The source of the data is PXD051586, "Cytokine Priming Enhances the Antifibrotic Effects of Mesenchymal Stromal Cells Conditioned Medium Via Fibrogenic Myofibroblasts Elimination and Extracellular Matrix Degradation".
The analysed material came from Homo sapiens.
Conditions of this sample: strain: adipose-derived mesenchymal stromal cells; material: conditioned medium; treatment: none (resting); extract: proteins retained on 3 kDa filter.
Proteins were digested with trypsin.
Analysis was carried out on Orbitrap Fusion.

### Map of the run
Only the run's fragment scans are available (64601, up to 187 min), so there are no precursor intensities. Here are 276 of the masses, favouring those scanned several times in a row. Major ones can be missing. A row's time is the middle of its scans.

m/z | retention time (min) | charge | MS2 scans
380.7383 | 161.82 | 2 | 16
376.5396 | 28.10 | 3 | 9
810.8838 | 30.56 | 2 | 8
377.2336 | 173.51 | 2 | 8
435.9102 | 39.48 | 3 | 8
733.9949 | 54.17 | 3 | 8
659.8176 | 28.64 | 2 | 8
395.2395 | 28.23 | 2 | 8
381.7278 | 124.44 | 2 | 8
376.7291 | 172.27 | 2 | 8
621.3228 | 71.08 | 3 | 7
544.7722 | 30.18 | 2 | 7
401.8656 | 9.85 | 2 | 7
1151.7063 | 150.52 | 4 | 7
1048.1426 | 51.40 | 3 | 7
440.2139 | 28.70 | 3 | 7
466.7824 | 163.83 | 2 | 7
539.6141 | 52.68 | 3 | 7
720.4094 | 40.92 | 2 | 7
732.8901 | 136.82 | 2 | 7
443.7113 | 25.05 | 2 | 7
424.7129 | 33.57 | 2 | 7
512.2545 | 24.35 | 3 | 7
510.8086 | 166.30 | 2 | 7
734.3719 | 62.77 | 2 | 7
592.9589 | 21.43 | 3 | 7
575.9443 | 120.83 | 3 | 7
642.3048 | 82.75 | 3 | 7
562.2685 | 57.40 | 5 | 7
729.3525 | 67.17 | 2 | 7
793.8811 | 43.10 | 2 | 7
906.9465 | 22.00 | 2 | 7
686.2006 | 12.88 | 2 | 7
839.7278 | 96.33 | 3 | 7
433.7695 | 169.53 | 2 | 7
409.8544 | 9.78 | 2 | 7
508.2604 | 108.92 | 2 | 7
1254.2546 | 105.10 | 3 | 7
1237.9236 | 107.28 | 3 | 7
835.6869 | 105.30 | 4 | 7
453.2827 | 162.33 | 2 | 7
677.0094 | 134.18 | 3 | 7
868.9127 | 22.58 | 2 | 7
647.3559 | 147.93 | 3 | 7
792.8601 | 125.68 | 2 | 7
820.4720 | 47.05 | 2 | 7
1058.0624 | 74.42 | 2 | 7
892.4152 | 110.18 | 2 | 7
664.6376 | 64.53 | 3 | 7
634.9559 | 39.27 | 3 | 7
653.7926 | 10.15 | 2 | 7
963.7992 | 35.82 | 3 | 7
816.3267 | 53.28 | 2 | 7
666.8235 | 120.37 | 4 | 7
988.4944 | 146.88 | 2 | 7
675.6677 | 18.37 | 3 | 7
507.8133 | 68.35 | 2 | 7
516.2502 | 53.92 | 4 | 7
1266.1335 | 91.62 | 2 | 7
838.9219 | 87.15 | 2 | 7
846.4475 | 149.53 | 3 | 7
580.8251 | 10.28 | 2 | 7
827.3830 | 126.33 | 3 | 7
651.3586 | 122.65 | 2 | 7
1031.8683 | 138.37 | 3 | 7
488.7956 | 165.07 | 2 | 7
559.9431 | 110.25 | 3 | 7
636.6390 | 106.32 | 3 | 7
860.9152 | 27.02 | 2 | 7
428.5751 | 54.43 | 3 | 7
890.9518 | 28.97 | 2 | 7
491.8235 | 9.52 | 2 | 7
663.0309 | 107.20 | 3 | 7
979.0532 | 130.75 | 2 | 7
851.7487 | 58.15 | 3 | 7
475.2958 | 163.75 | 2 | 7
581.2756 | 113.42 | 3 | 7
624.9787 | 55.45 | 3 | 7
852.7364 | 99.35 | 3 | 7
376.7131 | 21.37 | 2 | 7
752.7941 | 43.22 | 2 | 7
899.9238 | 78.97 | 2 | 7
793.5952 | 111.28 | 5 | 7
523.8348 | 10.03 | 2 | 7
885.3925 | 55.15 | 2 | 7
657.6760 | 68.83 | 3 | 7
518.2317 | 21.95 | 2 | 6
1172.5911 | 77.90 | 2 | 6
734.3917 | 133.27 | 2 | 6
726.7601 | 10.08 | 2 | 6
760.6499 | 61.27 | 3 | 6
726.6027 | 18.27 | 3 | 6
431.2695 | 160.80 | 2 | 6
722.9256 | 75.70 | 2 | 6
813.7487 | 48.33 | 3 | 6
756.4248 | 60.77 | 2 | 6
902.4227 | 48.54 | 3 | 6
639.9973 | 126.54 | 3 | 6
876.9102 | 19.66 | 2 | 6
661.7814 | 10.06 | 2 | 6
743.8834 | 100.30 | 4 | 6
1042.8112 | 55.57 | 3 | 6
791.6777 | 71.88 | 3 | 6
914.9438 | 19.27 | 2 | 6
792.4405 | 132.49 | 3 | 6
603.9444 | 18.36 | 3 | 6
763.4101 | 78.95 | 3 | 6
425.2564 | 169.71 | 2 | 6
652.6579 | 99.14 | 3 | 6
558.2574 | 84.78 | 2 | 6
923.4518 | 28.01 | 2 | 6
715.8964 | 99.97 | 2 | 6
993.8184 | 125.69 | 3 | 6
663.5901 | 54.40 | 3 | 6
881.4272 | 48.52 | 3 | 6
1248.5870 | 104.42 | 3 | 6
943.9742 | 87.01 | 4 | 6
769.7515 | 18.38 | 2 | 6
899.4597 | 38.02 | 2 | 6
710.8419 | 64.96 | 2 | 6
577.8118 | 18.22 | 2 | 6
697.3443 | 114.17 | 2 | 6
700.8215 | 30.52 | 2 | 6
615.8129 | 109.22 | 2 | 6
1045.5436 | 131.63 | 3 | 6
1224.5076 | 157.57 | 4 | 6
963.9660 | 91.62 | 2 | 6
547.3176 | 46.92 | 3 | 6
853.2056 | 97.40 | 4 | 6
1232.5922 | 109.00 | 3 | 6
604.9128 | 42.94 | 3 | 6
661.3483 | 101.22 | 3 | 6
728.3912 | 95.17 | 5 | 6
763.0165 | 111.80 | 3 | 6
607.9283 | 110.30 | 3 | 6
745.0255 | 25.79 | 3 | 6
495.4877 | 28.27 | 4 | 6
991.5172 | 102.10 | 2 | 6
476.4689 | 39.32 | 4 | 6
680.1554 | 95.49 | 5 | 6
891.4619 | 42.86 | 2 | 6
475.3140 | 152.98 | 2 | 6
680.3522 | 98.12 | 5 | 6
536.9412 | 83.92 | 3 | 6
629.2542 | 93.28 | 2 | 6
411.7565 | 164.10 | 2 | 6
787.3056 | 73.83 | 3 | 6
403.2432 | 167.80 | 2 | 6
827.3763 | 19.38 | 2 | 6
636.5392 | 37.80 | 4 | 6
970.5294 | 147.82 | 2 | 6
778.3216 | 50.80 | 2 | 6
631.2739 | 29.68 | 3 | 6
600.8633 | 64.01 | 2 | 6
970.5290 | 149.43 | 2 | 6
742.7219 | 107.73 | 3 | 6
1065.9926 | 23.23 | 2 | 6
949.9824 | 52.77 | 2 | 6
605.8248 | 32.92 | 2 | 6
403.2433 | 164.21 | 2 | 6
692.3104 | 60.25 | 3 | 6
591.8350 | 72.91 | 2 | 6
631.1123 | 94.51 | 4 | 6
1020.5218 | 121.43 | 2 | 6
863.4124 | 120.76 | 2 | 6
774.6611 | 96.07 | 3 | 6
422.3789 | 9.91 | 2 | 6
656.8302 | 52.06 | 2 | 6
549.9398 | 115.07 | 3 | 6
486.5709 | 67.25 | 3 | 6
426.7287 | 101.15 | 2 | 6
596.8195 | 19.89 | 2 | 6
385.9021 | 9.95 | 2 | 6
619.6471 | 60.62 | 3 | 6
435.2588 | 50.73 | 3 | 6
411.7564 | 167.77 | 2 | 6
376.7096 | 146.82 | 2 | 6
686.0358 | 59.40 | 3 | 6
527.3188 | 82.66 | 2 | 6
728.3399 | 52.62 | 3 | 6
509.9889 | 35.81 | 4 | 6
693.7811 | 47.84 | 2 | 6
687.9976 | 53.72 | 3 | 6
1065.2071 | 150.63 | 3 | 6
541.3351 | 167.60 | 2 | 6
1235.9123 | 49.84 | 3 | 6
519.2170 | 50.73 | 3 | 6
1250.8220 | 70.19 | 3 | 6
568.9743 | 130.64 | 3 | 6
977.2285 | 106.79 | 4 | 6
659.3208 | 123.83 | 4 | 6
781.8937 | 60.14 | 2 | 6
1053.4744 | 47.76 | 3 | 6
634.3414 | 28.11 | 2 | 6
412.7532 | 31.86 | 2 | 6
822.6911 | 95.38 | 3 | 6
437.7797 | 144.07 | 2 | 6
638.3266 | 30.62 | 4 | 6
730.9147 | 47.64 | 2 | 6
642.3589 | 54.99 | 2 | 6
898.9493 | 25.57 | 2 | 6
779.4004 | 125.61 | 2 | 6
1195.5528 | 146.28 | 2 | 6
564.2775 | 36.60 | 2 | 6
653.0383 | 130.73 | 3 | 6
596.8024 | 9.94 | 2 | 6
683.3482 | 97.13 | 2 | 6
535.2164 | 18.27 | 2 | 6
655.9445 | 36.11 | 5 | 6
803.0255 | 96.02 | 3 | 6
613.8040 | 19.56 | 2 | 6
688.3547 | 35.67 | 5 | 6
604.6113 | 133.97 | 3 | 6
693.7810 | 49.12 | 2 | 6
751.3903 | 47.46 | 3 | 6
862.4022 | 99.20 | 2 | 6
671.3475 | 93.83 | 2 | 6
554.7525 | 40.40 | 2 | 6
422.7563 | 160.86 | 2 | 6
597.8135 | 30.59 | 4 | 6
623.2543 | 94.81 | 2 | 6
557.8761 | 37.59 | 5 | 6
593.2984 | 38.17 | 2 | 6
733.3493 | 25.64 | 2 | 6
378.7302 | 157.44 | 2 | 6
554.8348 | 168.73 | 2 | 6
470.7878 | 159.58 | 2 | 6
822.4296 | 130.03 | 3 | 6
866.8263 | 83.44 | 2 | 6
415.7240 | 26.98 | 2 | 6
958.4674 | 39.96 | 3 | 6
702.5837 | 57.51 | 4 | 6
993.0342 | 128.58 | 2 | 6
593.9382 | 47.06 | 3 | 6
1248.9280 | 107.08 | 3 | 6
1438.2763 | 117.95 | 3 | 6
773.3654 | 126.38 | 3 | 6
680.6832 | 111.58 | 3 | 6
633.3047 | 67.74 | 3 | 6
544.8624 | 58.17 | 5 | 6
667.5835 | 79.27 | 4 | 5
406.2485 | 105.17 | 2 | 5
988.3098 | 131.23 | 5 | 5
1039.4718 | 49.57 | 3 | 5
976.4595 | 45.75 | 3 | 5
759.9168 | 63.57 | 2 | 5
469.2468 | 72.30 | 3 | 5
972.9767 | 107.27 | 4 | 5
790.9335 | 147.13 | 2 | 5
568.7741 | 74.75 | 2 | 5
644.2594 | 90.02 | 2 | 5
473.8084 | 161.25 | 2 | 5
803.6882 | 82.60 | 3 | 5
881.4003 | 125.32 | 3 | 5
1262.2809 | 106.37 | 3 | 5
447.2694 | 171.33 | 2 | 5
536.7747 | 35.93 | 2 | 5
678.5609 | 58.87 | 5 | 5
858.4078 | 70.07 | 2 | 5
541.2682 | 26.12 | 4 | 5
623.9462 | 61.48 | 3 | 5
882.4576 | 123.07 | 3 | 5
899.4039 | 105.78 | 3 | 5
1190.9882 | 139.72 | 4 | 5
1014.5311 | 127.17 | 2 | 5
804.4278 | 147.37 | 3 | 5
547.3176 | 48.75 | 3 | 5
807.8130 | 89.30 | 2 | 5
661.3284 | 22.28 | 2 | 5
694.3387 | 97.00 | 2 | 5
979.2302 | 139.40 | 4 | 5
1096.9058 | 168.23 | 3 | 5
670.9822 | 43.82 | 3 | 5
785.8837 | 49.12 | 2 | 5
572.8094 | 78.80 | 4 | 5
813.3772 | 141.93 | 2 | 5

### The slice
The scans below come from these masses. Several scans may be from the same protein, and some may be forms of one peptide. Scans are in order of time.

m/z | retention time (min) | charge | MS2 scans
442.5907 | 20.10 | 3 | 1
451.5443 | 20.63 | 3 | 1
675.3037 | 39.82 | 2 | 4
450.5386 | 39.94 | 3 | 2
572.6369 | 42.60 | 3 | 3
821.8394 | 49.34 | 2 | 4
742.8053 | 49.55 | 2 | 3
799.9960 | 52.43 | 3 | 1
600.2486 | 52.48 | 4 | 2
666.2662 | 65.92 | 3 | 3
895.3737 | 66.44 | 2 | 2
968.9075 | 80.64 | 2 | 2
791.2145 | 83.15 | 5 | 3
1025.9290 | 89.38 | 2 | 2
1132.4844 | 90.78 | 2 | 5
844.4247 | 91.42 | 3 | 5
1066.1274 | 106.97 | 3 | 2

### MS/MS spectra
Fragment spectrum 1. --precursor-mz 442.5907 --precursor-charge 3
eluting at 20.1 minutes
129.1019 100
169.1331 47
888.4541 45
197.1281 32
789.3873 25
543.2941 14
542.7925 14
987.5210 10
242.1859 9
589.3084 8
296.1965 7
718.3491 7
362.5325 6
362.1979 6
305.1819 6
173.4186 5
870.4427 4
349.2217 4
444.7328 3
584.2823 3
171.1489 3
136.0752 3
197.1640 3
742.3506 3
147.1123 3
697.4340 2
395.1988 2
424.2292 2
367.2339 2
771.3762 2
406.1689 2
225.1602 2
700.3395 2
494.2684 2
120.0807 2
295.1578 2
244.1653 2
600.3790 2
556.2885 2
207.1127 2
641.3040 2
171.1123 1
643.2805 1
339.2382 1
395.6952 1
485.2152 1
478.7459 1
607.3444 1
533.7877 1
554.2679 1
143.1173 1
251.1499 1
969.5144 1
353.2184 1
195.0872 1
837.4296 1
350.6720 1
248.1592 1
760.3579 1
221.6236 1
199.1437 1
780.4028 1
Putative IDs:
* LKPVVAEFHGTK	near certain
Peak assignments:
- 147.1123: y1
- 248.1592: y2
- 305.1819: y3
- 221.6236: y4^2
- 589.3084: y5
- 295.1578: y5^2
- 718.3491: y6
- 789.3873: y7
- 395.1988: y7^2
- 888.4541: y8
- 444.7328: y8^2
- 987.5210: y9
- 494.2684: y9^2
- 542.7925: y10^2
- 362.1979: y10^3
- 242.1859: b2
- 339.2382: b3
- 129.1019: y1-H2O
- 424.2292: y4-H2O
- 700.3395: y6-H2O
- 350.6720: y6-H2O^2
- 771.3762: y7-H2O
- 870.4427: y8-H2O
- 969.5144: y9-H2O
- 533.7877: y10-H2O^2
- 225.1602: b2-NH3
- 296.1965: b6-NH3^2
- 367.2339: PVVA internal
- 485.2152: AEFH internal
- 120.0807: imm. F
- 362.5325: y10^3+i
- 543.2941: y10^2+i

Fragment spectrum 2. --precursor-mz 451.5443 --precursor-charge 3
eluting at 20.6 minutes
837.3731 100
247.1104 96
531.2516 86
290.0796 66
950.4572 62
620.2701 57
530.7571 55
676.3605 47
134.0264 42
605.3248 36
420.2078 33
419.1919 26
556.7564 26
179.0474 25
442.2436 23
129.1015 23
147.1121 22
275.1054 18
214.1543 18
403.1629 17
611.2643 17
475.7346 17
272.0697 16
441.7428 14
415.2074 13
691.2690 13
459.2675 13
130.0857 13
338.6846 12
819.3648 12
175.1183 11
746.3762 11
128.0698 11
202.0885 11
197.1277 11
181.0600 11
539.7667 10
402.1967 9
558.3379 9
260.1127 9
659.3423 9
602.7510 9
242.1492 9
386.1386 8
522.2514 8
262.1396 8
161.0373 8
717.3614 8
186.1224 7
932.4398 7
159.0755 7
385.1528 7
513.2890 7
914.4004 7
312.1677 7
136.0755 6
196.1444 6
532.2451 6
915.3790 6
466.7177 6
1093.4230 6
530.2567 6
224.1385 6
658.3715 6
Putative IDs:
* LC(cm)QLC(cm)AGKGTDK	near certain
Peak assignments:
- 147.1121: y1
- 262.1396: y2
- 420.2078: y4
- 605.3248: y6
- 676.3605: y7
- 338.6846: y7^2
- 837.3731: y8
- 419.1919: y8^2
- 950.4572: y9
- 475.7346: y9^2
- 539.7667: y10^2
- 620.2701: y11^2
- 275.1054: b2
- 403.1629: b3
- 129.1015: y1-H2O
- 130.0857: y1-NH3
- 402.1967: y4-H2O
- 819.3648: y8-H2O
- 530.7571: y10-H2O^2
- 531.2516: y10-NH3^2
- 611.2643: y11-H2O^2
- 385.1528: b3-H2O
- 386.1386: b3-NH3
- 247.1104: a2
- 159.0755: GT internal
- 186.1224: GK internal
- 214.1543: QL-CO internal
- 242.1492: QL internal
- 290.0796: C(cm)Q internal

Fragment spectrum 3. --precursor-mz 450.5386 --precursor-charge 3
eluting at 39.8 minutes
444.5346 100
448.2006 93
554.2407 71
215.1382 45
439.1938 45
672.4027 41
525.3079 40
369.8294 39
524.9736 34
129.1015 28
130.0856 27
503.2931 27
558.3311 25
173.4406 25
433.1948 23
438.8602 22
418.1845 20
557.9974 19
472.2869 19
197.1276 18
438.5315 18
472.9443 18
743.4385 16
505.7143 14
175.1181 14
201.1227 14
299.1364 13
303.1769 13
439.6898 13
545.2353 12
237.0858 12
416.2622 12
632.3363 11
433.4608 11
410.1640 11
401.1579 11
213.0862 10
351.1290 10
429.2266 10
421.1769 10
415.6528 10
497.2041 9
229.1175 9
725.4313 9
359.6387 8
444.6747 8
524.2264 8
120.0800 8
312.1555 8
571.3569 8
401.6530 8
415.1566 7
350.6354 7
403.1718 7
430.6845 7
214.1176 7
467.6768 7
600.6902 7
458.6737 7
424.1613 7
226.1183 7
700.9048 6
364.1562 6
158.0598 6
Putative IDs:
* ELPDPQESIQR plus a calcium ion in place of two protons (+37.947 Da), site not determined	very likely
Peak assignments:
- 175.1181: y1
- 303.1769: y2
- 416.2622: y3
- 503.2931: y4
- 632.3363: y5
- 429.2266: y7^2
- 505.7143: y8^2
- 554.2407: y9^2
- 369.8294: y9^3
- 497.2041: y8-NH3^2
- 545.2353: y9-H2O^2
- 215.1382: a2
- 444.5346: precursor-H2O^3

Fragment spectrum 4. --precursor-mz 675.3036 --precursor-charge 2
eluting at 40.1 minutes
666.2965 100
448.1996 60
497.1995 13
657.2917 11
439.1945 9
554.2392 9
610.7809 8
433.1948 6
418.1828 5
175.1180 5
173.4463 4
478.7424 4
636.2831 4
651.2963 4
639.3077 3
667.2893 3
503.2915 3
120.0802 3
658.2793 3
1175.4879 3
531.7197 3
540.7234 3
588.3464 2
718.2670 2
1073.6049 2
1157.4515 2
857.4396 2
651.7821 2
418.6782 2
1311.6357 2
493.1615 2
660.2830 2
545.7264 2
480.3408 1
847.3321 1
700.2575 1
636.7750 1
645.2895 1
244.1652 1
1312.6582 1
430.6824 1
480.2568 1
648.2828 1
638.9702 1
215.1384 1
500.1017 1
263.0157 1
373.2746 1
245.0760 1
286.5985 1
Putative IDs: no peptide assigned

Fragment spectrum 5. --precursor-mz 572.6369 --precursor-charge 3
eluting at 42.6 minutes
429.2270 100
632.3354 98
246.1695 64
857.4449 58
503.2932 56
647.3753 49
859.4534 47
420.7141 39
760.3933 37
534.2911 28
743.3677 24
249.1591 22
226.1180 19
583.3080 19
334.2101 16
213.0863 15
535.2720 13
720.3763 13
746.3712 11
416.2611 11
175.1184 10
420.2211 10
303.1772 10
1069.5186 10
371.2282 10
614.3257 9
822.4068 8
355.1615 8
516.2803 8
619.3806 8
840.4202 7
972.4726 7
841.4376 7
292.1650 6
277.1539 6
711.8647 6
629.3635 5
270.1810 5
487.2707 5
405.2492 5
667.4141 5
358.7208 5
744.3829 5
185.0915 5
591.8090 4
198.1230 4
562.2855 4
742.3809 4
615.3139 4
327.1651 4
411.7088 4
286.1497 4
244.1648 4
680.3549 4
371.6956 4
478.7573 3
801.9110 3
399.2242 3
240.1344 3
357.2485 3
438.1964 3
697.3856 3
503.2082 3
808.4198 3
Relative to scan 3, this peptide measures about 366.29 Da heavier. Recurring here: that scan's y1, y2, y3, y4, y5 and y7^2.
Putative IDs:
* LYKELPDPQESIQR	near certain
Peak assignments:
- 175.1184: y1
- 303.1772: y2
- 416.2611: y3
- 503.2932: y4
- 632.3354: y5
- 760.3933: y6
- 857.4449: y7
- 429.2270: y7^2
- 972.4726: y8
- 1069.5186: y9
- 535.2720: y9^2
- 591.8090: y10^2
- 720.3763: y12^2
- 801.9110: y13^2
- 277.1539: b2
- 405.2492: b3
- 534.2911: b4
- 647.3753: b5
- 859.4534: b7
- 478.7573: b8^2
- 286.1497: y2-NH3
- 614.3257: y5-H2O
- 615.3139: y5-NH3
- 742.3809: y6-H2O
- 743.3677: y6-NH3
- 371.6956: y6-H2O^2
- 840.4202: y7-NH3
- 420.2211: y7-H2O^2
- 420.7141: y7-NH3^2
- 711.8647: y12-NH3^2
- 516.2803: b4-H2O
- 629.3635: b5-H2O
- 841.4376: b7-H2O
- 249.1591: a2
- 619.3806: a5
- 185.0915: PD-CO internal
- 198.1230: PQ-CO internal
- 213.0863: PD internal
- 226.1180: PQ internal
- 292.1650: YK internal
- 355.1615: PQE internal
- 371.2282: KEL internal
- 438.1964: PDPQ internal

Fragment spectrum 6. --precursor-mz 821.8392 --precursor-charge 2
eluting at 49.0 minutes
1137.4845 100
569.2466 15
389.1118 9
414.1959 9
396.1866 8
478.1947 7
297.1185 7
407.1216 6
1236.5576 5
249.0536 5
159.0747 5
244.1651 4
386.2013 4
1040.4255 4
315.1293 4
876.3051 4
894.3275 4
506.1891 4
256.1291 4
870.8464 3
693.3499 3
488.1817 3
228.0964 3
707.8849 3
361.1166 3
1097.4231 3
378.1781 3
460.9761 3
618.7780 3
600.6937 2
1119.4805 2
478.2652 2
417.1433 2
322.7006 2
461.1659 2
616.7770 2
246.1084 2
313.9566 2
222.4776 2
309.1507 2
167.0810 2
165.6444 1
Putative IDs:
* SASC(cm)VPC(cm)ADQSSFPK	near certain
Peak assignments:
- 244.1651: y2
- 478.2652: y4
- 693.3499: y6
- 1040.4255: y9
- 1137.4845: y10
- 569.2466: y10^2
- 1236.5576: y11
- 618.7780: y11^2
- 159.0747: b2
- 246.1084: b3
- 407.1216: b4
- 506.1891: b5
- 396.1866: y7-NH3^2
- 1119.4805: y10-H2O
- 228.0964: b3-H2O
- 389.1118: b4-H2O
- 488.1817: b5-H2O
- 478.1947: a5
- 249.0536: SC(cm) internal
- 315.1293: ADQ internal

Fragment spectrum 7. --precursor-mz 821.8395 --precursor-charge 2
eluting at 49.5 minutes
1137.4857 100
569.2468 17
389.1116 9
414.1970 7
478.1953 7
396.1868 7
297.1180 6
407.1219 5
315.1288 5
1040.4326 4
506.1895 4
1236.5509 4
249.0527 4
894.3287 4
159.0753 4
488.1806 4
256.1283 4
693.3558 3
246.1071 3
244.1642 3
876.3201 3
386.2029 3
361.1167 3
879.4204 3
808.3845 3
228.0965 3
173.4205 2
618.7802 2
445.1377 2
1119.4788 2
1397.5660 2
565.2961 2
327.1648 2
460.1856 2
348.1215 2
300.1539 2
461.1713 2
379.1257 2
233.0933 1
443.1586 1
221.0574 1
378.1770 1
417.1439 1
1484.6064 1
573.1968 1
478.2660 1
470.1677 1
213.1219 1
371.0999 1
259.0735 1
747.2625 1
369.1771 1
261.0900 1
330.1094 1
The same precursor as scan 6 and at about the same time. Shared peaks include that scan's y2, y4, y6, y9, y10, y10^2, y11 and y11^2.
Putative IDs:
* SASC(cm)VPC(cm)ADQSSFPK	near certain
Peak assignments:
- 244.1642: y2
- 478.2660: y4
- 565.2961: y5
- 693.3558: y6
- 808.3845: y7
- 879.4204: y8
- 1040.4326: y9
- 1137.4857: y10
- 569.2468: y10^2
- 1236.5509: y11
- 618.7802: y11^2
- 1397.5660: y12
- 1484.6064: y13
- 159.0753: b2
- 246.1071: b3
- 407.1219: b4
- 506.1895: b5
- 1119.4788: y10-H2O
- 228.0965: b3-H2O
- 389.1116: b4-H2O
- 488.1806: b5-H2O
- 379.1257: a4
- 478.1953: a5
- 221.0574: SC(cm)-CO internal
- 233.0933: C(cm)V-CO internal
- 249.0527: SC(cm) internal
- 259.0735: PC(cm) internal
- 261.0900: C(cm)V internal
- 315.1288: ADQ internal
- 330.1094: PC(cm)A internal
- 348.1215: SC(cm)V internal
- 445.1377: PC(cm)AD internal
- 573.1968: PC(cm)ADQ internal

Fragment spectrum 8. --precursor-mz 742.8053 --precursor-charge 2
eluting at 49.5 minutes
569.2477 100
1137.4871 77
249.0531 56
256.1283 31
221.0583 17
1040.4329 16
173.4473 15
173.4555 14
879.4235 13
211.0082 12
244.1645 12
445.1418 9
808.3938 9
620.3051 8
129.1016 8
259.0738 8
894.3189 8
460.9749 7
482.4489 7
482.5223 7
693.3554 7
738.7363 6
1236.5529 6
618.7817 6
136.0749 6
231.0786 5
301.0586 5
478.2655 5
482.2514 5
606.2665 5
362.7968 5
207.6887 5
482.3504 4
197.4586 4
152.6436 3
Relative to scan 6, this peptide measures about 158.07 Da lighter. Shared peaks include that scan's y2, y4, y6, y9, y10, y10^2, y11 and y11^2. Moved by the same mass: scan 6's b4 to 249.0531 (b2 here).
Putative IDs:
* SC(cm)VPC(cm)ADQSSFPK	near certain
Peak assignments:
- 244.1645: y2
- 478.2655: y4
- 693.3554: y6
- 879.4235: y8
- 1040.4329: y9
- 1137.4871: y10
- 569.2477: y10^2
- 1236.5529: y11
- 618.7817: y11^2
- 249.0531: b2
- 129.1016: y1-H2O
- 221.0583: a2
- 231.0786: PC(cm)-CO internal
- 259.0738: PC(cm) internal
- 445.1418: PC(cm)AD internal

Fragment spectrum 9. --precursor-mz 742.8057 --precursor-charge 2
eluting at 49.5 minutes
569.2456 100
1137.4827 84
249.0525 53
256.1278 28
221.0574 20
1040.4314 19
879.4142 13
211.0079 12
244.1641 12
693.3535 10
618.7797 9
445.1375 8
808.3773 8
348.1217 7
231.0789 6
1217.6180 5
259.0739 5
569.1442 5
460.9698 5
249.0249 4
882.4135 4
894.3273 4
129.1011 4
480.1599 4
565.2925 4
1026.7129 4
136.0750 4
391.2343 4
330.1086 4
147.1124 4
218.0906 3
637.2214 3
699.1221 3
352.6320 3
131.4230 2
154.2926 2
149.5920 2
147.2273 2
Same precursor as scan 8 and at about the same time. Recurring here: that scan's b2, y2, y6, y8, y9, y10, y10^2 and y11^2.
Putative IDs:
* SC(cm)VPC(cm)ADQSSFPK	near certain
Peak assignments:
- 147.1124: y1
- 244.1641: y2
- 391.2343: y3
- 565.2925: y5
- 693.3535: y6
- 808.3773: y7
- 879.4142: y8
- 1040.4314: y9
- 1137.4827: y10
- 569.2456: y10^2
- 618.7797: y11^2
- 249.0525: b2
- 348.1217: b3
- 129.1011: y1-H2O
- 330.1086: b3-H2O
- 221.0574: a2
- 231.0789: PC(cm)-CO internal
- 259.0739: PC(cm) internal
- 445.1375: PC(cm)AD internal

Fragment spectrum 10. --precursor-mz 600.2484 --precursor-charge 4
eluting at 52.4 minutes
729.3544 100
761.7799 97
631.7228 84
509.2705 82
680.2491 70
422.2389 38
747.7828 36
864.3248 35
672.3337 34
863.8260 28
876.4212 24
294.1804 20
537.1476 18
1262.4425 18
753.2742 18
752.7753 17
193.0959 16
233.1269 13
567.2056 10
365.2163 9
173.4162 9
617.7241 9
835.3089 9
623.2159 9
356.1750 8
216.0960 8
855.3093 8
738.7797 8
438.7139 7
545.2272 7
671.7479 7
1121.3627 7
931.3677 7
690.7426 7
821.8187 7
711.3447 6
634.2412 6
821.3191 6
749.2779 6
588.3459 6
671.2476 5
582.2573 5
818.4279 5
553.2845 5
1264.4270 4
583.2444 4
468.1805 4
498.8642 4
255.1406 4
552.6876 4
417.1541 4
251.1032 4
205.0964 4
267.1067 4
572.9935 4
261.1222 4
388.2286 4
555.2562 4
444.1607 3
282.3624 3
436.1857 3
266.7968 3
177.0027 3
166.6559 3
Putative IDs:
* GTDKC(cm)AC(cm)SNHEPYFGYSGAFK	near certain
Peak assignments:
- 294.1804: y2
- 365.2163: y3
- 422.2389: y4
- 509.2705: y5
- 255.1406: y5^2
- 672.3337: y6
- 729.3544: y7
- 876.4212: y8
- 438.7139: y8^2
- 567.2056: b10^2
- 1262.4425: b11
- 631.7228: b11^2
- 680.2491: b12^2
- 761.7799: b13^2
- 835.3089: b14^2
- 863.8260: b15^2
- 711.3447: y7-H2O
- 356.1750: y7-H2O^2
- 671.2476: b12-H2O^2
- 752.7753: b13-H2O^2
- 753.2742: b13-NH3^2
- 855.3093: b15-NH3^2
- 205.0964: FG internal
- 216.0960: SGA internal
- 233.1269: PY-CO internal
- 251.1032: YS internal
- 261.1222: PY internal
- 267.1067: HE internal
- 468.1805: SNHE internal
- 671.7479: b12-H2O^2+i
- 864.3248: b15^2+i

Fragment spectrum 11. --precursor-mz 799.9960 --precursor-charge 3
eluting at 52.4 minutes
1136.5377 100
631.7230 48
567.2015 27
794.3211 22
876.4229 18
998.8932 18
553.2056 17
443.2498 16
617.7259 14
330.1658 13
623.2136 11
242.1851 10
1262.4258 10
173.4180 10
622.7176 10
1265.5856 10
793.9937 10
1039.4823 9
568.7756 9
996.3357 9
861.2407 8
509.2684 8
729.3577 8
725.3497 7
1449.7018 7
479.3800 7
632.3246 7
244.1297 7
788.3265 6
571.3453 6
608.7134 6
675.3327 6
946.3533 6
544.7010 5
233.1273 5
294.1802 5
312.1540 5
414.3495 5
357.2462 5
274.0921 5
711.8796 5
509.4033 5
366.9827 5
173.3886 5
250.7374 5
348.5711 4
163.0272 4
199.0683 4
Same neutral mass as scan 10, at another charge and at about the same time. The peaks in common include scan 10's b10^2, b11, b11^2, y2, y5, y7 and y8.
Putative IDs:
* GTDKC(cm)AC(cm)SNHEPYFGYSGAFK	very likely
Peak assignments:
- 294.1802: y2
- 509.2684: y5
- 729.3577: y7
- 876.4229: y8
- 1039.4823: y9
- 1136.5377: y10
- 568.7756: y10^2
- 1265.5856: y11
- 998.8932: y17^2
- 996.3357: b9
- 567.2015: b10^2
- 1262.4258: b11
- 631.7230: b11^2
- 622.7176: b11-H2O^2
- 623.2136: b11-NH3^2
- 793.9937: precursor-H2O^3
- 794.3211: precursor-NH3^3
- 244.1297: DK internal

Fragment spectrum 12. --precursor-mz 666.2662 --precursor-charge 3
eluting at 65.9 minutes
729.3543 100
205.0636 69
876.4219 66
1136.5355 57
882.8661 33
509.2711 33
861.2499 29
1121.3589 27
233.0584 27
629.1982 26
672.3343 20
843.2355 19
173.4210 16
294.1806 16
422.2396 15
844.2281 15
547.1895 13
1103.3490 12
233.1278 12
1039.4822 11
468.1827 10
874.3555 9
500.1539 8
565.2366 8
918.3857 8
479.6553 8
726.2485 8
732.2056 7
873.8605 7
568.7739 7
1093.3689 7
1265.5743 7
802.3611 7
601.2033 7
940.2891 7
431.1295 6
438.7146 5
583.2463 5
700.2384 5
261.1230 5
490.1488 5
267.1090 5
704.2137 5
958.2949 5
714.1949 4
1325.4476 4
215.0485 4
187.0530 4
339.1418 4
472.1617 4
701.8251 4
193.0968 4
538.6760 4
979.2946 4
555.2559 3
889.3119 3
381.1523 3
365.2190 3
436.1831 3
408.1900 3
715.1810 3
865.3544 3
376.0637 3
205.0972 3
Relative to scan 10, this peptide measures about 401.19 Da lighter. Shared peaks include that scan's y2, y3, y4, y5, y6, y7, y8 and y8^2. Shifted by that mass, divided by the ion's charge: scan 10's b11 to 861.2499 (b7 here), b11^2 to 431.1295 (b7^2 here), b12^2 to 479.6553 (b8^2 here).
Putative IDs:
* C(cm)AC(cm)SNHEPYFGYSGAFK	near certain
Peak assignments:
- 294.1806: y2
- 365.2190: y3
- 422.2396: y4
- 509.2711: y5
- 672.3343: y6
- 729.3543: y7
- 876.4219: y8
- 438.7146: y8^2
- 1039.4822: y9
- 1136.5355: y10
- 568.7739: y10^2
- 1265.5743: y11
- 701.8251: y12^2
- 802.3611: y14^2
- 882.8661: y15^2
- 918.3857: y16^2
- 233.0584: b2
- 732.2056: b6
- 861.2499: b7
- 431.1295: b7^2
- 958.2949: b8
- 479.6553: b8^2
- 1121.3589: b9
- 1325.4476: b11
- 873.8605: y15-H2O^2
- 874.3555: y15-NH3^2
- 215.0485: b2-H2O
- 376.0637: b3-H2O
- 714.1949: b6-H2O
- 715.1810: b6-NH3
- 843.2355: b7-H2O
- 844.2281: b7-NH3
- 940.2891: b8-H2O
- 1103.3490: b9-H2O
- 205.0636: a2
- 704.2137: a6
- 1093.3689: a9
- 205.0972: FG internal
- 233.1278: PY-CO internal
- 261.1230: PY internal
- 267.1090: HE internal
- 339.1418: SNH internal
- 381.1523: NHE internal
- 408.1900: PYF internal
- 468.1827: SNHE internal
- 500.1539: C(cm)SNH internal

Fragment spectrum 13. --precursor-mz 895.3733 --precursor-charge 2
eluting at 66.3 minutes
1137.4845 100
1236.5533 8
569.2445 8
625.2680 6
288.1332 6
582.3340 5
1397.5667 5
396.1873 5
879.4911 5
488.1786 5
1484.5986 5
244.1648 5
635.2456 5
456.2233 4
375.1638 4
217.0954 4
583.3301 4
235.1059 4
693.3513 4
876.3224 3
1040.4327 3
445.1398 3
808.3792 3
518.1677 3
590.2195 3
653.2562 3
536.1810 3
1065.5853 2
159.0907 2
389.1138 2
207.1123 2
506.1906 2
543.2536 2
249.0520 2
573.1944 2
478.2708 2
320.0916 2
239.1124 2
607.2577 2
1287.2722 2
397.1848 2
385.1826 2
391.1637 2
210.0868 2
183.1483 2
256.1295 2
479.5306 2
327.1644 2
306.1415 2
Compared with scan 7, the neutral mass is about 147.07 Da heavier. The peaks in common include that scan's y6, y7, y9, y10, y10^2, y11, y12 and y13. Shifted by that mass: scan 7's b2 to 306.1415 (b3 here), b5 to 653.2562 (b6 here).
Putative IDs:
* FSASC(cm)VPC(cm)ADQSSFPK	near certain
Peak assignments:
- 244.1648: y2
- 478.2708: y4
- 693.3513: y6
- 808.3792: y7
- 1040.4327: y9
- 1137.4845: y10
- 569.2445: y10^2
- 1236.5533: y11
- 1397.5667: y12
- 1484.5986: y13
- 235.1059: b2
- 306.1415: b3
- 653.2562: b6
- 217.0954: b2-H2O
- 288.1332: b3-H2O
- 375.1638: b4-H2O
- 536.1810: b5-H2O
- 635.2456: b6-H2O
- 207.1123: a2
- 249.0520: SC(cm) internal
- 320.0916: ASC(cm) internal
- 445.1398: PC(cm)AD internal
- 573.1944: PC(cm)ADQ internal

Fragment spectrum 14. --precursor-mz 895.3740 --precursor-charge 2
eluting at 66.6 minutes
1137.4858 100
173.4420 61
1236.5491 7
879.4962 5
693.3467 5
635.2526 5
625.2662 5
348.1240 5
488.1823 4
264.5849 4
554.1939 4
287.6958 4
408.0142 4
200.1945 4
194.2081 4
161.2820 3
The same precursor as scan 13 and at about the same time. The peaks in common include that scan's y6, y10 and y11.
Putative IDs:
* FSASC(cm)VPC(cm)ADQSSFPK	toss-up
Peak assignments:
- 693.3467: y6
- 1137.4858: y10
- 1236.5491: y11
- 554.1939: b5
- 635.2526: b6-H2O
- 348.1240: SC(cm)V internal

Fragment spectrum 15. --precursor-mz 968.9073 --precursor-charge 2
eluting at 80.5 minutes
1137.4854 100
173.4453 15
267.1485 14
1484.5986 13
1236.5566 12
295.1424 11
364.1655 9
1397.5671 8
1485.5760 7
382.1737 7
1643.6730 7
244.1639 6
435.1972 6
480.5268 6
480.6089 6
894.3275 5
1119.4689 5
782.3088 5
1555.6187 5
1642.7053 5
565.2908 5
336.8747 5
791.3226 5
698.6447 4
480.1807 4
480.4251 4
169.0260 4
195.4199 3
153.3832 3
Compared with scan 13, this peptide measures about 147.07 Da heavier. Recurring here: scan 13's y2, y10, y11, y12 and y13. Moved by the same mass: that scan's b2 to 382.1737 (b3 here).
Putative IDs:
* FFSASC(cm)VPC(cm)ADQSSFPK	near certain
Peak assignments:
- 244.1639: y2
- 565.2908: y5
- 1137.4854: y10
- 1236.5566: y11
- 1397.5671: y12
- 1484.5986: y13
- 1555.6187: y14
- 295.1424: b2
- 382.1737: b3
- 1119.4689: y10-H2O
- 364.1655: b3-H2O
- 435.1972: b4-H2O
- 782.3088: b7-H2O
- 267.1485: a2

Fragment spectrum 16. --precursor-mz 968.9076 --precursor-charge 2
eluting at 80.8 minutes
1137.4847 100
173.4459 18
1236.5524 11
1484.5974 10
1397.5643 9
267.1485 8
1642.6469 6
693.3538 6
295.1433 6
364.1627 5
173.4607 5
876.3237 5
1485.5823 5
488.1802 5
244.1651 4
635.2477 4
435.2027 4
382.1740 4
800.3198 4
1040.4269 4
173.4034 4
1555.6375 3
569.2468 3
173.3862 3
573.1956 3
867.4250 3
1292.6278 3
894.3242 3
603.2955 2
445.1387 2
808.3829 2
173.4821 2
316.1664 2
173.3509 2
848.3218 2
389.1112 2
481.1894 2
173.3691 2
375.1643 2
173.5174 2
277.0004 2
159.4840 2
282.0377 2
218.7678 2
Same precursor as scan 15 and at about the same time. The peaks in common include that scan's b2, b3, y2, y10, y11, y12, y13 and y14.
Putative IDs:
* FFSASC(cm)VPC(cm)ADQSSFPK	near certain
Peak assignments:
- 244.1651: y2
- 693.3538: y6
- 808.3829: y7
- 1040.4269: y9
- 1137.4847: y10
- 569.2468: y10^2
- 1236.5524: y11
- 1397.5643: y12
- 1484.5974: y13
- 1555.6375: y14
- 295.1433: b2
- 382.1740: b3
- 800.3198: b7
- 364.1627: b3-H2O
- 435.2027: b4-H2O
- 267.1485: a2
- 445.1387: PC(cm)AD internal
- 573.1956: PC(cm)ADQ internal

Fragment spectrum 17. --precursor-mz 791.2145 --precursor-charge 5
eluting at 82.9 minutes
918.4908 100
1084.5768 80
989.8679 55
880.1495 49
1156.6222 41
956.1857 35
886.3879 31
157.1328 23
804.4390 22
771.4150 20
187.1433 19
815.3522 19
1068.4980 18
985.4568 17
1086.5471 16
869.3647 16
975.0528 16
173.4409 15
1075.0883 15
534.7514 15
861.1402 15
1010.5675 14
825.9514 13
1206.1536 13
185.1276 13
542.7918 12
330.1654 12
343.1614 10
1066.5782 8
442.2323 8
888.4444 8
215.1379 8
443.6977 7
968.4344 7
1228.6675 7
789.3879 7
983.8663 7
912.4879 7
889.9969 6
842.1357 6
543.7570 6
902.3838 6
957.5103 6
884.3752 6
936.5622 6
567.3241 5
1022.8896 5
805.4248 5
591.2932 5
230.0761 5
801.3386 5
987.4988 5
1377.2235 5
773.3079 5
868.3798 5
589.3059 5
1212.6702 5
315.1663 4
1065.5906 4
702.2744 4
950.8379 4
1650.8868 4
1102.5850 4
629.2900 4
Relative to scan 1, the neutral mass is about 2626.29 Da heavier. Shared peaks include that scan's y5, y7 and y10^2.
Putative IDs:
* AISNNEADAVTLDGGLVYEAGLKPNNLKPVVAEFHGTK	near certain
Peak assignments:
- 589.3059: y5
- 789.3879: y7
- 1084.5768: y10
- 542.7918: y10^2
- 1212.6702: y11
- 1650.8868: y15
- 825.9514: y15^2
- 889.9969: y16^2
- 975.0528: y18^2
- 1010.5675: y19^2
- 1075.0883: y20^2
- 1156.6222: y21^2
- 771.4150: y21^3
- 1206.1536: y22^2
- 804.4390: y22^3
- 842.1357: y23^3
- 861.1402: y24^3
- 880.1495: y25^3
- 1377.2235: y26^2
- 918.4908: y26^3
- 956.1857: y27^3
- 989.8679: y28^3
- 1022.8896: y29^3
- 185.1276: b2
- 629.2900: b6
- 815.3522: b8
- 886.3879: b9
- 985.4568: b10
- 868.3798: b9-H2O
- 869.3647: b9-NH3
- 968.4344: b10-NH3
- 1068.4980: b11-H2O
- 157.1328: a2
- 187.1433: TL-CO internal
- 215.1379: TL internal
- 230.0761: DGG internal
- 315.1663: ISN internal
- 330.1654: TLD internal
- 343.1614: LDGG internal
- 567.3241: PNNLK internal

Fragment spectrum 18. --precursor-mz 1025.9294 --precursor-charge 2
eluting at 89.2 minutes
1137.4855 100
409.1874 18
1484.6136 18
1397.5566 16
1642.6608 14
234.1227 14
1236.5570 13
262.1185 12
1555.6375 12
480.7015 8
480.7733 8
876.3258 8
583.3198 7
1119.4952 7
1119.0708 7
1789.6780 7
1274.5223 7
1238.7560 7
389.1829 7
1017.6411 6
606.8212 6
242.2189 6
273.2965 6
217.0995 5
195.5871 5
Relative to scan 16, the neutral mass is about 114.04 Da heavier. Shared peaks include scan 16's y10, y11, y12, y13 and y14. Shifted by that mass: scan 16's b2 to 409.1874 (b3 here).
Putative IDs:
* NFFSASC(cm)VPC(cm)ADQSSFPK	very likely
Peak assignments:
- 1137.4855: y10
- 1236.5570: y11
- 1397.5566: y12
- 1484.6136: y13
- 1555.6375: y14
- 1642.6608: y15
- 262.1185: b2
- 409.1874: b3
- 1789.6780: b16-H2O
- 234.1227: a2

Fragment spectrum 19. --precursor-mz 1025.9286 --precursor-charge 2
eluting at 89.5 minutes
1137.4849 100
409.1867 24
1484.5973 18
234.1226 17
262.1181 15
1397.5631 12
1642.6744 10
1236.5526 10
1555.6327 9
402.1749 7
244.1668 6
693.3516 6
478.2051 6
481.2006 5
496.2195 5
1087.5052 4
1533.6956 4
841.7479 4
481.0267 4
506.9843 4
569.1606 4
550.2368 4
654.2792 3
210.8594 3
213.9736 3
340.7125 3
Same precursor as scan 18 and at about the same time. The peaks in common include scan 18's b2, b3, y10, y11, y12, y13, y14 and y15.
Putative IDs:
* NFFSASC(cm)VPC(cm)ADQSSFPK	near certain
Peak assignments:
- 244.1668: y2
- 693.3516: y6
- 1137.4849: y10
- 1236.5526: y11
- 1397.5631: y12
- 1484.5973: y13
- 1555.6327: y14
- 1642.6744: y15
- 262.1181: b2
- 409.1867: b3
- 496.2195: b4
- 654.2792: b6
- 478.2051: b4-H2O
- 550.2368: b5-NH3
- 234.1226: a2

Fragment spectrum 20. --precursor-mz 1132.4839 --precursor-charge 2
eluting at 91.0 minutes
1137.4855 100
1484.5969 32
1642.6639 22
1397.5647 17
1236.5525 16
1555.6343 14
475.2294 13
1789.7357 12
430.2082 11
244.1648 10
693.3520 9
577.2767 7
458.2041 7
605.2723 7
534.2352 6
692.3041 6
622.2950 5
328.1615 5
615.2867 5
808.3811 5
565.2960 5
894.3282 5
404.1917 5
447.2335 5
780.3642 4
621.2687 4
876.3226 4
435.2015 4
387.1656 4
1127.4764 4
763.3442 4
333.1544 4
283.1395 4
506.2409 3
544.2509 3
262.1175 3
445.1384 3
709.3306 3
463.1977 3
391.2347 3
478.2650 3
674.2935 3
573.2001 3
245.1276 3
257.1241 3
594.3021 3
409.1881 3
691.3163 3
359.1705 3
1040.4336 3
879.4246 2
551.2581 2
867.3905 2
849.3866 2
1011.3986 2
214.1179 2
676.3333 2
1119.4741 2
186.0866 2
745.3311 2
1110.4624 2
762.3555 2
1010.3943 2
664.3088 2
Relative to scan 18, the neutral mass is about 213.11 Da heavier. The peaks in common include that scan's y10, y11, y12, y13, y14 and y15. Moved by the same mass: that scan's b2 to 475.2294 (b5 here), b3 to 622.2950 (b6 here).
Putative IDs:
* AAANFFSASC(cm)VPC(cm)ADQSSFPK	near certain
Peak assignments:
- 244.1648: y2
- 391.2347: y3
- 478.2650: y4
- 565.2960: y5
- 693.3520: y6
- 808.3811: y7
- 879.4246: y8
- 1040.4336: y9
- 1137.4855: y10
- 1236.5525: y11
- 1397.5647: y12
- 1484.5969: y13
- 1555.6343: y14
- 1642.6639: y15
- 1789.7357: y16
- 214.1179: b3
- 328.1615: b4
- 475.2294: b5
- 622.2950: b6
- 709.3306: b7
- 780.3642: b8
- 867.3905: b9
- 1127.4764: b11
- 676.3333: y6-NH3
- 1119.4741: y10-H2O
- 458.2041: b5-NH3
- 605.2723: b6-NH3
- 691.3163: b7-H2O
- 692.3041: b7-NH3
- 762.3555: b8-H2O
- 763.3442: b8-NH3
- 849.3866: b9-H2O
- 1010.3943: b10-H2O
- 1110.4624: b11-NH3
- 447.2335: a5
- 594.3021: a6
- 186.0866: AN internal
- 245.1276: FP internal
- 257.1241: AAN internal
- 262.1175: NF internal
- 333.1544: ANF internal
- 404.1917: AANF internal
- 409.1881: NFF internal
- 445.1384: PC(cm)AD internal
- 1011.3986: b10-H2O+i

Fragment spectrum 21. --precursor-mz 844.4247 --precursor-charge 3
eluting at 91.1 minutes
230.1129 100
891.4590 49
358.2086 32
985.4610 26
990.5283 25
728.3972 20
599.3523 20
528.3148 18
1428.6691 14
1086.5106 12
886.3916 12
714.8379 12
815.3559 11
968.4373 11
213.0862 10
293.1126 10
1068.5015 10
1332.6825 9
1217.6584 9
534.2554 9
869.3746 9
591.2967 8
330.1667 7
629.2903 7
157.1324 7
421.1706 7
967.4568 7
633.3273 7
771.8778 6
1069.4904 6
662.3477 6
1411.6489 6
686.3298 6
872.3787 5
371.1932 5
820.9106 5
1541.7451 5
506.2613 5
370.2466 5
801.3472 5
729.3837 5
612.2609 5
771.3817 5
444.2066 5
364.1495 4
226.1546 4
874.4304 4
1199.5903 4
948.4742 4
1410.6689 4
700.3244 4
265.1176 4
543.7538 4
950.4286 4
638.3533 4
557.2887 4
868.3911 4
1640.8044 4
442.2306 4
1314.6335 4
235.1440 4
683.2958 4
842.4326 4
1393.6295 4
Compared with scan 17, this peptide measures about 1420.78 Da lighter. Recurring here: that scan's b6, b8, b9 and b10.
Putative IDs:
* AISNNEADAVTLDGGLVYEAGLKPN	near certain
Peak assignments:
- 230.1129: y2
- 358.2086: y3
- 528.3148: y5
- 599.3523: y6
- 728.3972: y7
- 891.4590: y8
- 990.5283: y9
- 1217.6584: y12
- 1332.6825: y13
- 629.2903: b6
- 700.3244: b7
- 815.3559: b8
- 886.3916: b9
- 985.4610: b10
- 1086.5106: b11
- 1199.5903: b12
- 1314.6335: b13
- 1428.6691: b15
- 1541.7451: b16
- 1640.8044: b17
- 213.0862: y2-NH3
- 874.4304: y8-NH3
- 612.2609: b6-NH3
- 683.2958: b7-NH3
- 868.3911: b9-H2O
- 869.3746: b9-NH3
- 967.4568: b10-H2O
- 968.4373: b10-NH3
- 1068.5015: b11-H2O
- 1069.4904: b11-NH3
- 1411.6489: b15-NH3
- 157.1324: a2
- 226.1546: KP internal
- 265.1176: YE-CO internal
- 293.1126: YE internal
- 330.1667: TLD internal
- 364.1495: YEA internal
- 370.2466: AGLK internal
- 371.1932: EAGL internal
- 421.1706: YEAG internal

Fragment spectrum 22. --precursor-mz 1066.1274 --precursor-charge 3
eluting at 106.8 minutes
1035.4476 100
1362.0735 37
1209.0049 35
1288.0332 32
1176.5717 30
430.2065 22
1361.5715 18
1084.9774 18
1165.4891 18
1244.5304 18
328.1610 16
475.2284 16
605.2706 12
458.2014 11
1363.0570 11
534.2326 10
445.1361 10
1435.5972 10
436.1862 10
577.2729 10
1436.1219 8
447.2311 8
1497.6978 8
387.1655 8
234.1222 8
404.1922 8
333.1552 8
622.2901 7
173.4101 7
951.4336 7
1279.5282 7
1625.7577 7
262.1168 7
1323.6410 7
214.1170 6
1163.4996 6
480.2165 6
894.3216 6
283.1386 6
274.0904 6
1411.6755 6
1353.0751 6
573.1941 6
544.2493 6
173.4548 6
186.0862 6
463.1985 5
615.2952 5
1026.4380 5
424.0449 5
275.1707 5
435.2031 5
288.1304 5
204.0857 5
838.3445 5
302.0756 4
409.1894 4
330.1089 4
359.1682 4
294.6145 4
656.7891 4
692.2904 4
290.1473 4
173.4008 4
Against scan 20, this peptide measures about 932.41 Da heavier. Shared peaks include that scan's b3, b4, b5 and b6. Moved by the same mass: that scan's y2 to 1176.5717 (y10 here), y3 to 1323.6410 (y11 here), y5 to 1497.6978 (y13 here), y6 to 1625.7577 (y14 here).
Putative IDs:
* AAANFFSASC(cm)VPC(cm)ADQSSFPKLC(cm)QLC(cm)AGK	near certain
Peak assignments:
- 275.1707: y3
- 436.1862: y4
- 838.3445: y7
- 951.4336: y8
- 1176.5717: y10
- 1323.6410: y11
- 1497.6978: y13
- 1625.7577: y14
- 1035.4476: y18^2
- 1084.9774: y19^2
- 1165.4891: y20^2
- 1209.0049: y21^2
- 1244.5304: y22^2
- 1288.0332: y23^2
- 1361.5715: y24^2
- 214.1170: b3
- 328.1610: b4
- 475.2284: b5
- 622.2901: b6
- 1026.4380: y18-H2O^2
- 1279.5282: y23-NH3^2
- 1353.0751: y24-NH3^2
- 458.2014: b5-NH3
- 605.2706: b6-NH3
- 692.2904: b7-NH3
- 447.2311: a5
- 186.0862: AN internal
- 234.1222: NF-CO internal
- 262.1168: NF internal
- 330.1089: PC(cm)A internal
- 333.1552: ANF internal
- 404.1922: AANF internal
- 445.1361: PC(cm)AD internal
- 573.1941: PC(cm)ADQ internal
- 1362.0735: y24^2+i

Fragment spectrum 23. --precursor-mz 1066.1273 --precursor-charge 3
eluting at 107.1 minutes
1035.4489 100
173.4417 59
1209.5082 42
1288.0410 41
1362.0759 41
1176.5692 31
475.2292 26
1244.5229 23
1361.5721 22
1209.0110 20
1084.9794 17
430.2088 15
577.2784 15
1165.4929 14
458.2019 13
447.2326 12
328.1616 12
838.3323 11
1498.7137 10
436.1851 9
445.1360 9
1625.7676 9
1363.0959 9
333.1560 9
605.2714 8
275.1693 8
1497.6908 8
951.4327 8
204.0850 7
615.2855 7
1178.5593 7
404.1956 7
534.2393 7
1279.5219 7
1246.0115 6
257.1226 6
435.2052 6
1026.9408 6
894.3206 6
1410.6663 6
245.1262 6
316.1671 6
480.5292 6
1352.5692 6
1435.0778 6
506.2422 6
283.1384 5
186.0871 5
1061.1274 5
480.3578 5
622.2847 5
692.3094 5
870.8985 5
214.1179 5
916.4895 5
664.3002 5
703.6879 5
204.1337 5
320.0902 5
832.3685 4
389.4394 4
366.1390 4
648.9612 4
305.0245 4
The same precursor as scan 22 and at about the same time. Recurring here: scan 22's y14, y18^2, y19^2, y20^2, y21^2, y22^2, y23^2 and y24^2.
Putative IDs:
* AAANFFSASC(cm)VPC(cm)ADQSSFPKLC(cm)QLC(cm)AGK	near certain
Peak assignments:
- 204.1337: y2
- 275.1693: y3
- 436.1851: y4
- 838.3323: y7
- 951.4327: y8
- 1176.5692: y10
- 1410.6663: y12
- 1497.6908: y13
- 1625.7676: y14
- 870.8985: y15^2
- 1035.4489: y18^2
- 1084.9794: y19^2
- 1165.4929: y20^2
- 1209.0110: y21^2
- 1244.5229: y22^2
- 1288.0410: y23^2
- 1361.5721: y24^2
- 214.1179: b3
- 328.1616: b4
- 475.2292: b5
- 1026.9408: y18-NH3^2
- 1279.5219: y23-NH3^2
- 1352.5692: y24-H2O^2
- 458.2019: b5-NH3
- 605.2714: b6-NH3
- 692.3094: b7-NH3
- 447.2326: a5
- 186.0871: AN internal
- 245.1262: FP internal
- 257.1226: AAN internal
- 320.0902: ASC(cm) internal
- 333.1560: ANF internal
- 445.1360: PC(cm)AD internal
- 1209.5082: y21^2+i
- 1362.0759: y24^2+i

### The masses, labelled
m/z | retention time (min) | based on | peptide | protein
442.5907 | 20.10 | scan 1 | LKPVVAEFHGTK | TF of Bos taurus, a contaminant
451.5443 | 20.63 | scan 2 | LC(cm)QLC(cm)AGKGTDK | TF of Bos taurus, a contaminant
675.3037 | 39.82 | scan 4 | unknown | -
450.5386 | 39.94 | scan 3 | ELPDPQESIQR, carrying a calcium ion in place of two protons (+37.947 Da) at an undetermined site | TF of Bos taurus, a contaminant
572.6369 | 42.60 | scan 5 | LYKELPDPQESIQR | TF of Bos taurus, a contaminant
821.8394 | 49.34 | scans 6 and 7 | SASC(cm)VPC(cm)ADQSSFPK | TF of Bos taurus, a contaminant
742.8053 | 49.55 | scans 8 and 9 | SC(cm)VPC(cm)ADQSSFPK | TF of Bos taurus, a contaminant
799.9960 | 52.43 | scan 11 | GTDKC(cm)AC(cm)SNHEPYFGYSGAFK | TF of Bos taurus, a contaminant
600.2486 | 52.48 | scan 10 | GTDKC(cm)AC(cm)SNHEPYFGYSGAFK | TF of Bos taurus, a contaminant
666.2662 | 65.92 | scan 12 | C(cm)AC(cm)SNHEPYFGYSGAFK | TF of Bos taurus, a contaminant
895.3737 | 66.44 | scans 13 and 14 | FSASC(cm)VPC(cm)ADQSSFPK | TF of Bos taurus, a contaminant
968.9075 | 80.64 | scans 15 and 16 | FFSASC(cm)VPC(cm)ADQSSFPK | TF of Bos taurus, a contaminant
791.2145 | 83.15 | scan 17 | AISNNEADAVTLDGGLVYEAGLKPNNLKPVVAEFHGTK | TF of Bos taurus, a contaminant
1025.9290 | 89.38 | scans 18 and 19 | NFFSASC(cm)VPC(cm)ADQSSFPK | TF of Bos taurus, a contaminant
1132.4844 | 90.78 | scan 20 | AAANFFSASC(cm)VPC(cm)ADQSSFPK | TF of Bos taurus, a contaminant
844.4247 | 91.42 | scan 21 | AISNNEADAVTLDGGLVYEAGLKPN | TF of Bos taurus, a contaminant
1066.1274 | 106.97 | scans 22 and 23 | AAANFFSASC(cm)VPC(cm)ADQSSFPKLC(cm)QLC(cm)AGK | TF of Bos taurus, a contaminant

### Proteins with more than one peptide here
- Scans 1, 2, 3, 5, 6, 7, 8, 9, 10, 11, 12, 13, 15, 16, 17, 18, 19, 20, 21, 22 and 23: 15 peptides of Serotransferrin (TF, Q29443, Bos taurus), a common contaminant. These scans cover residues 69-106 and 153-216 of its 704 residues. Scan 14 may belong here too.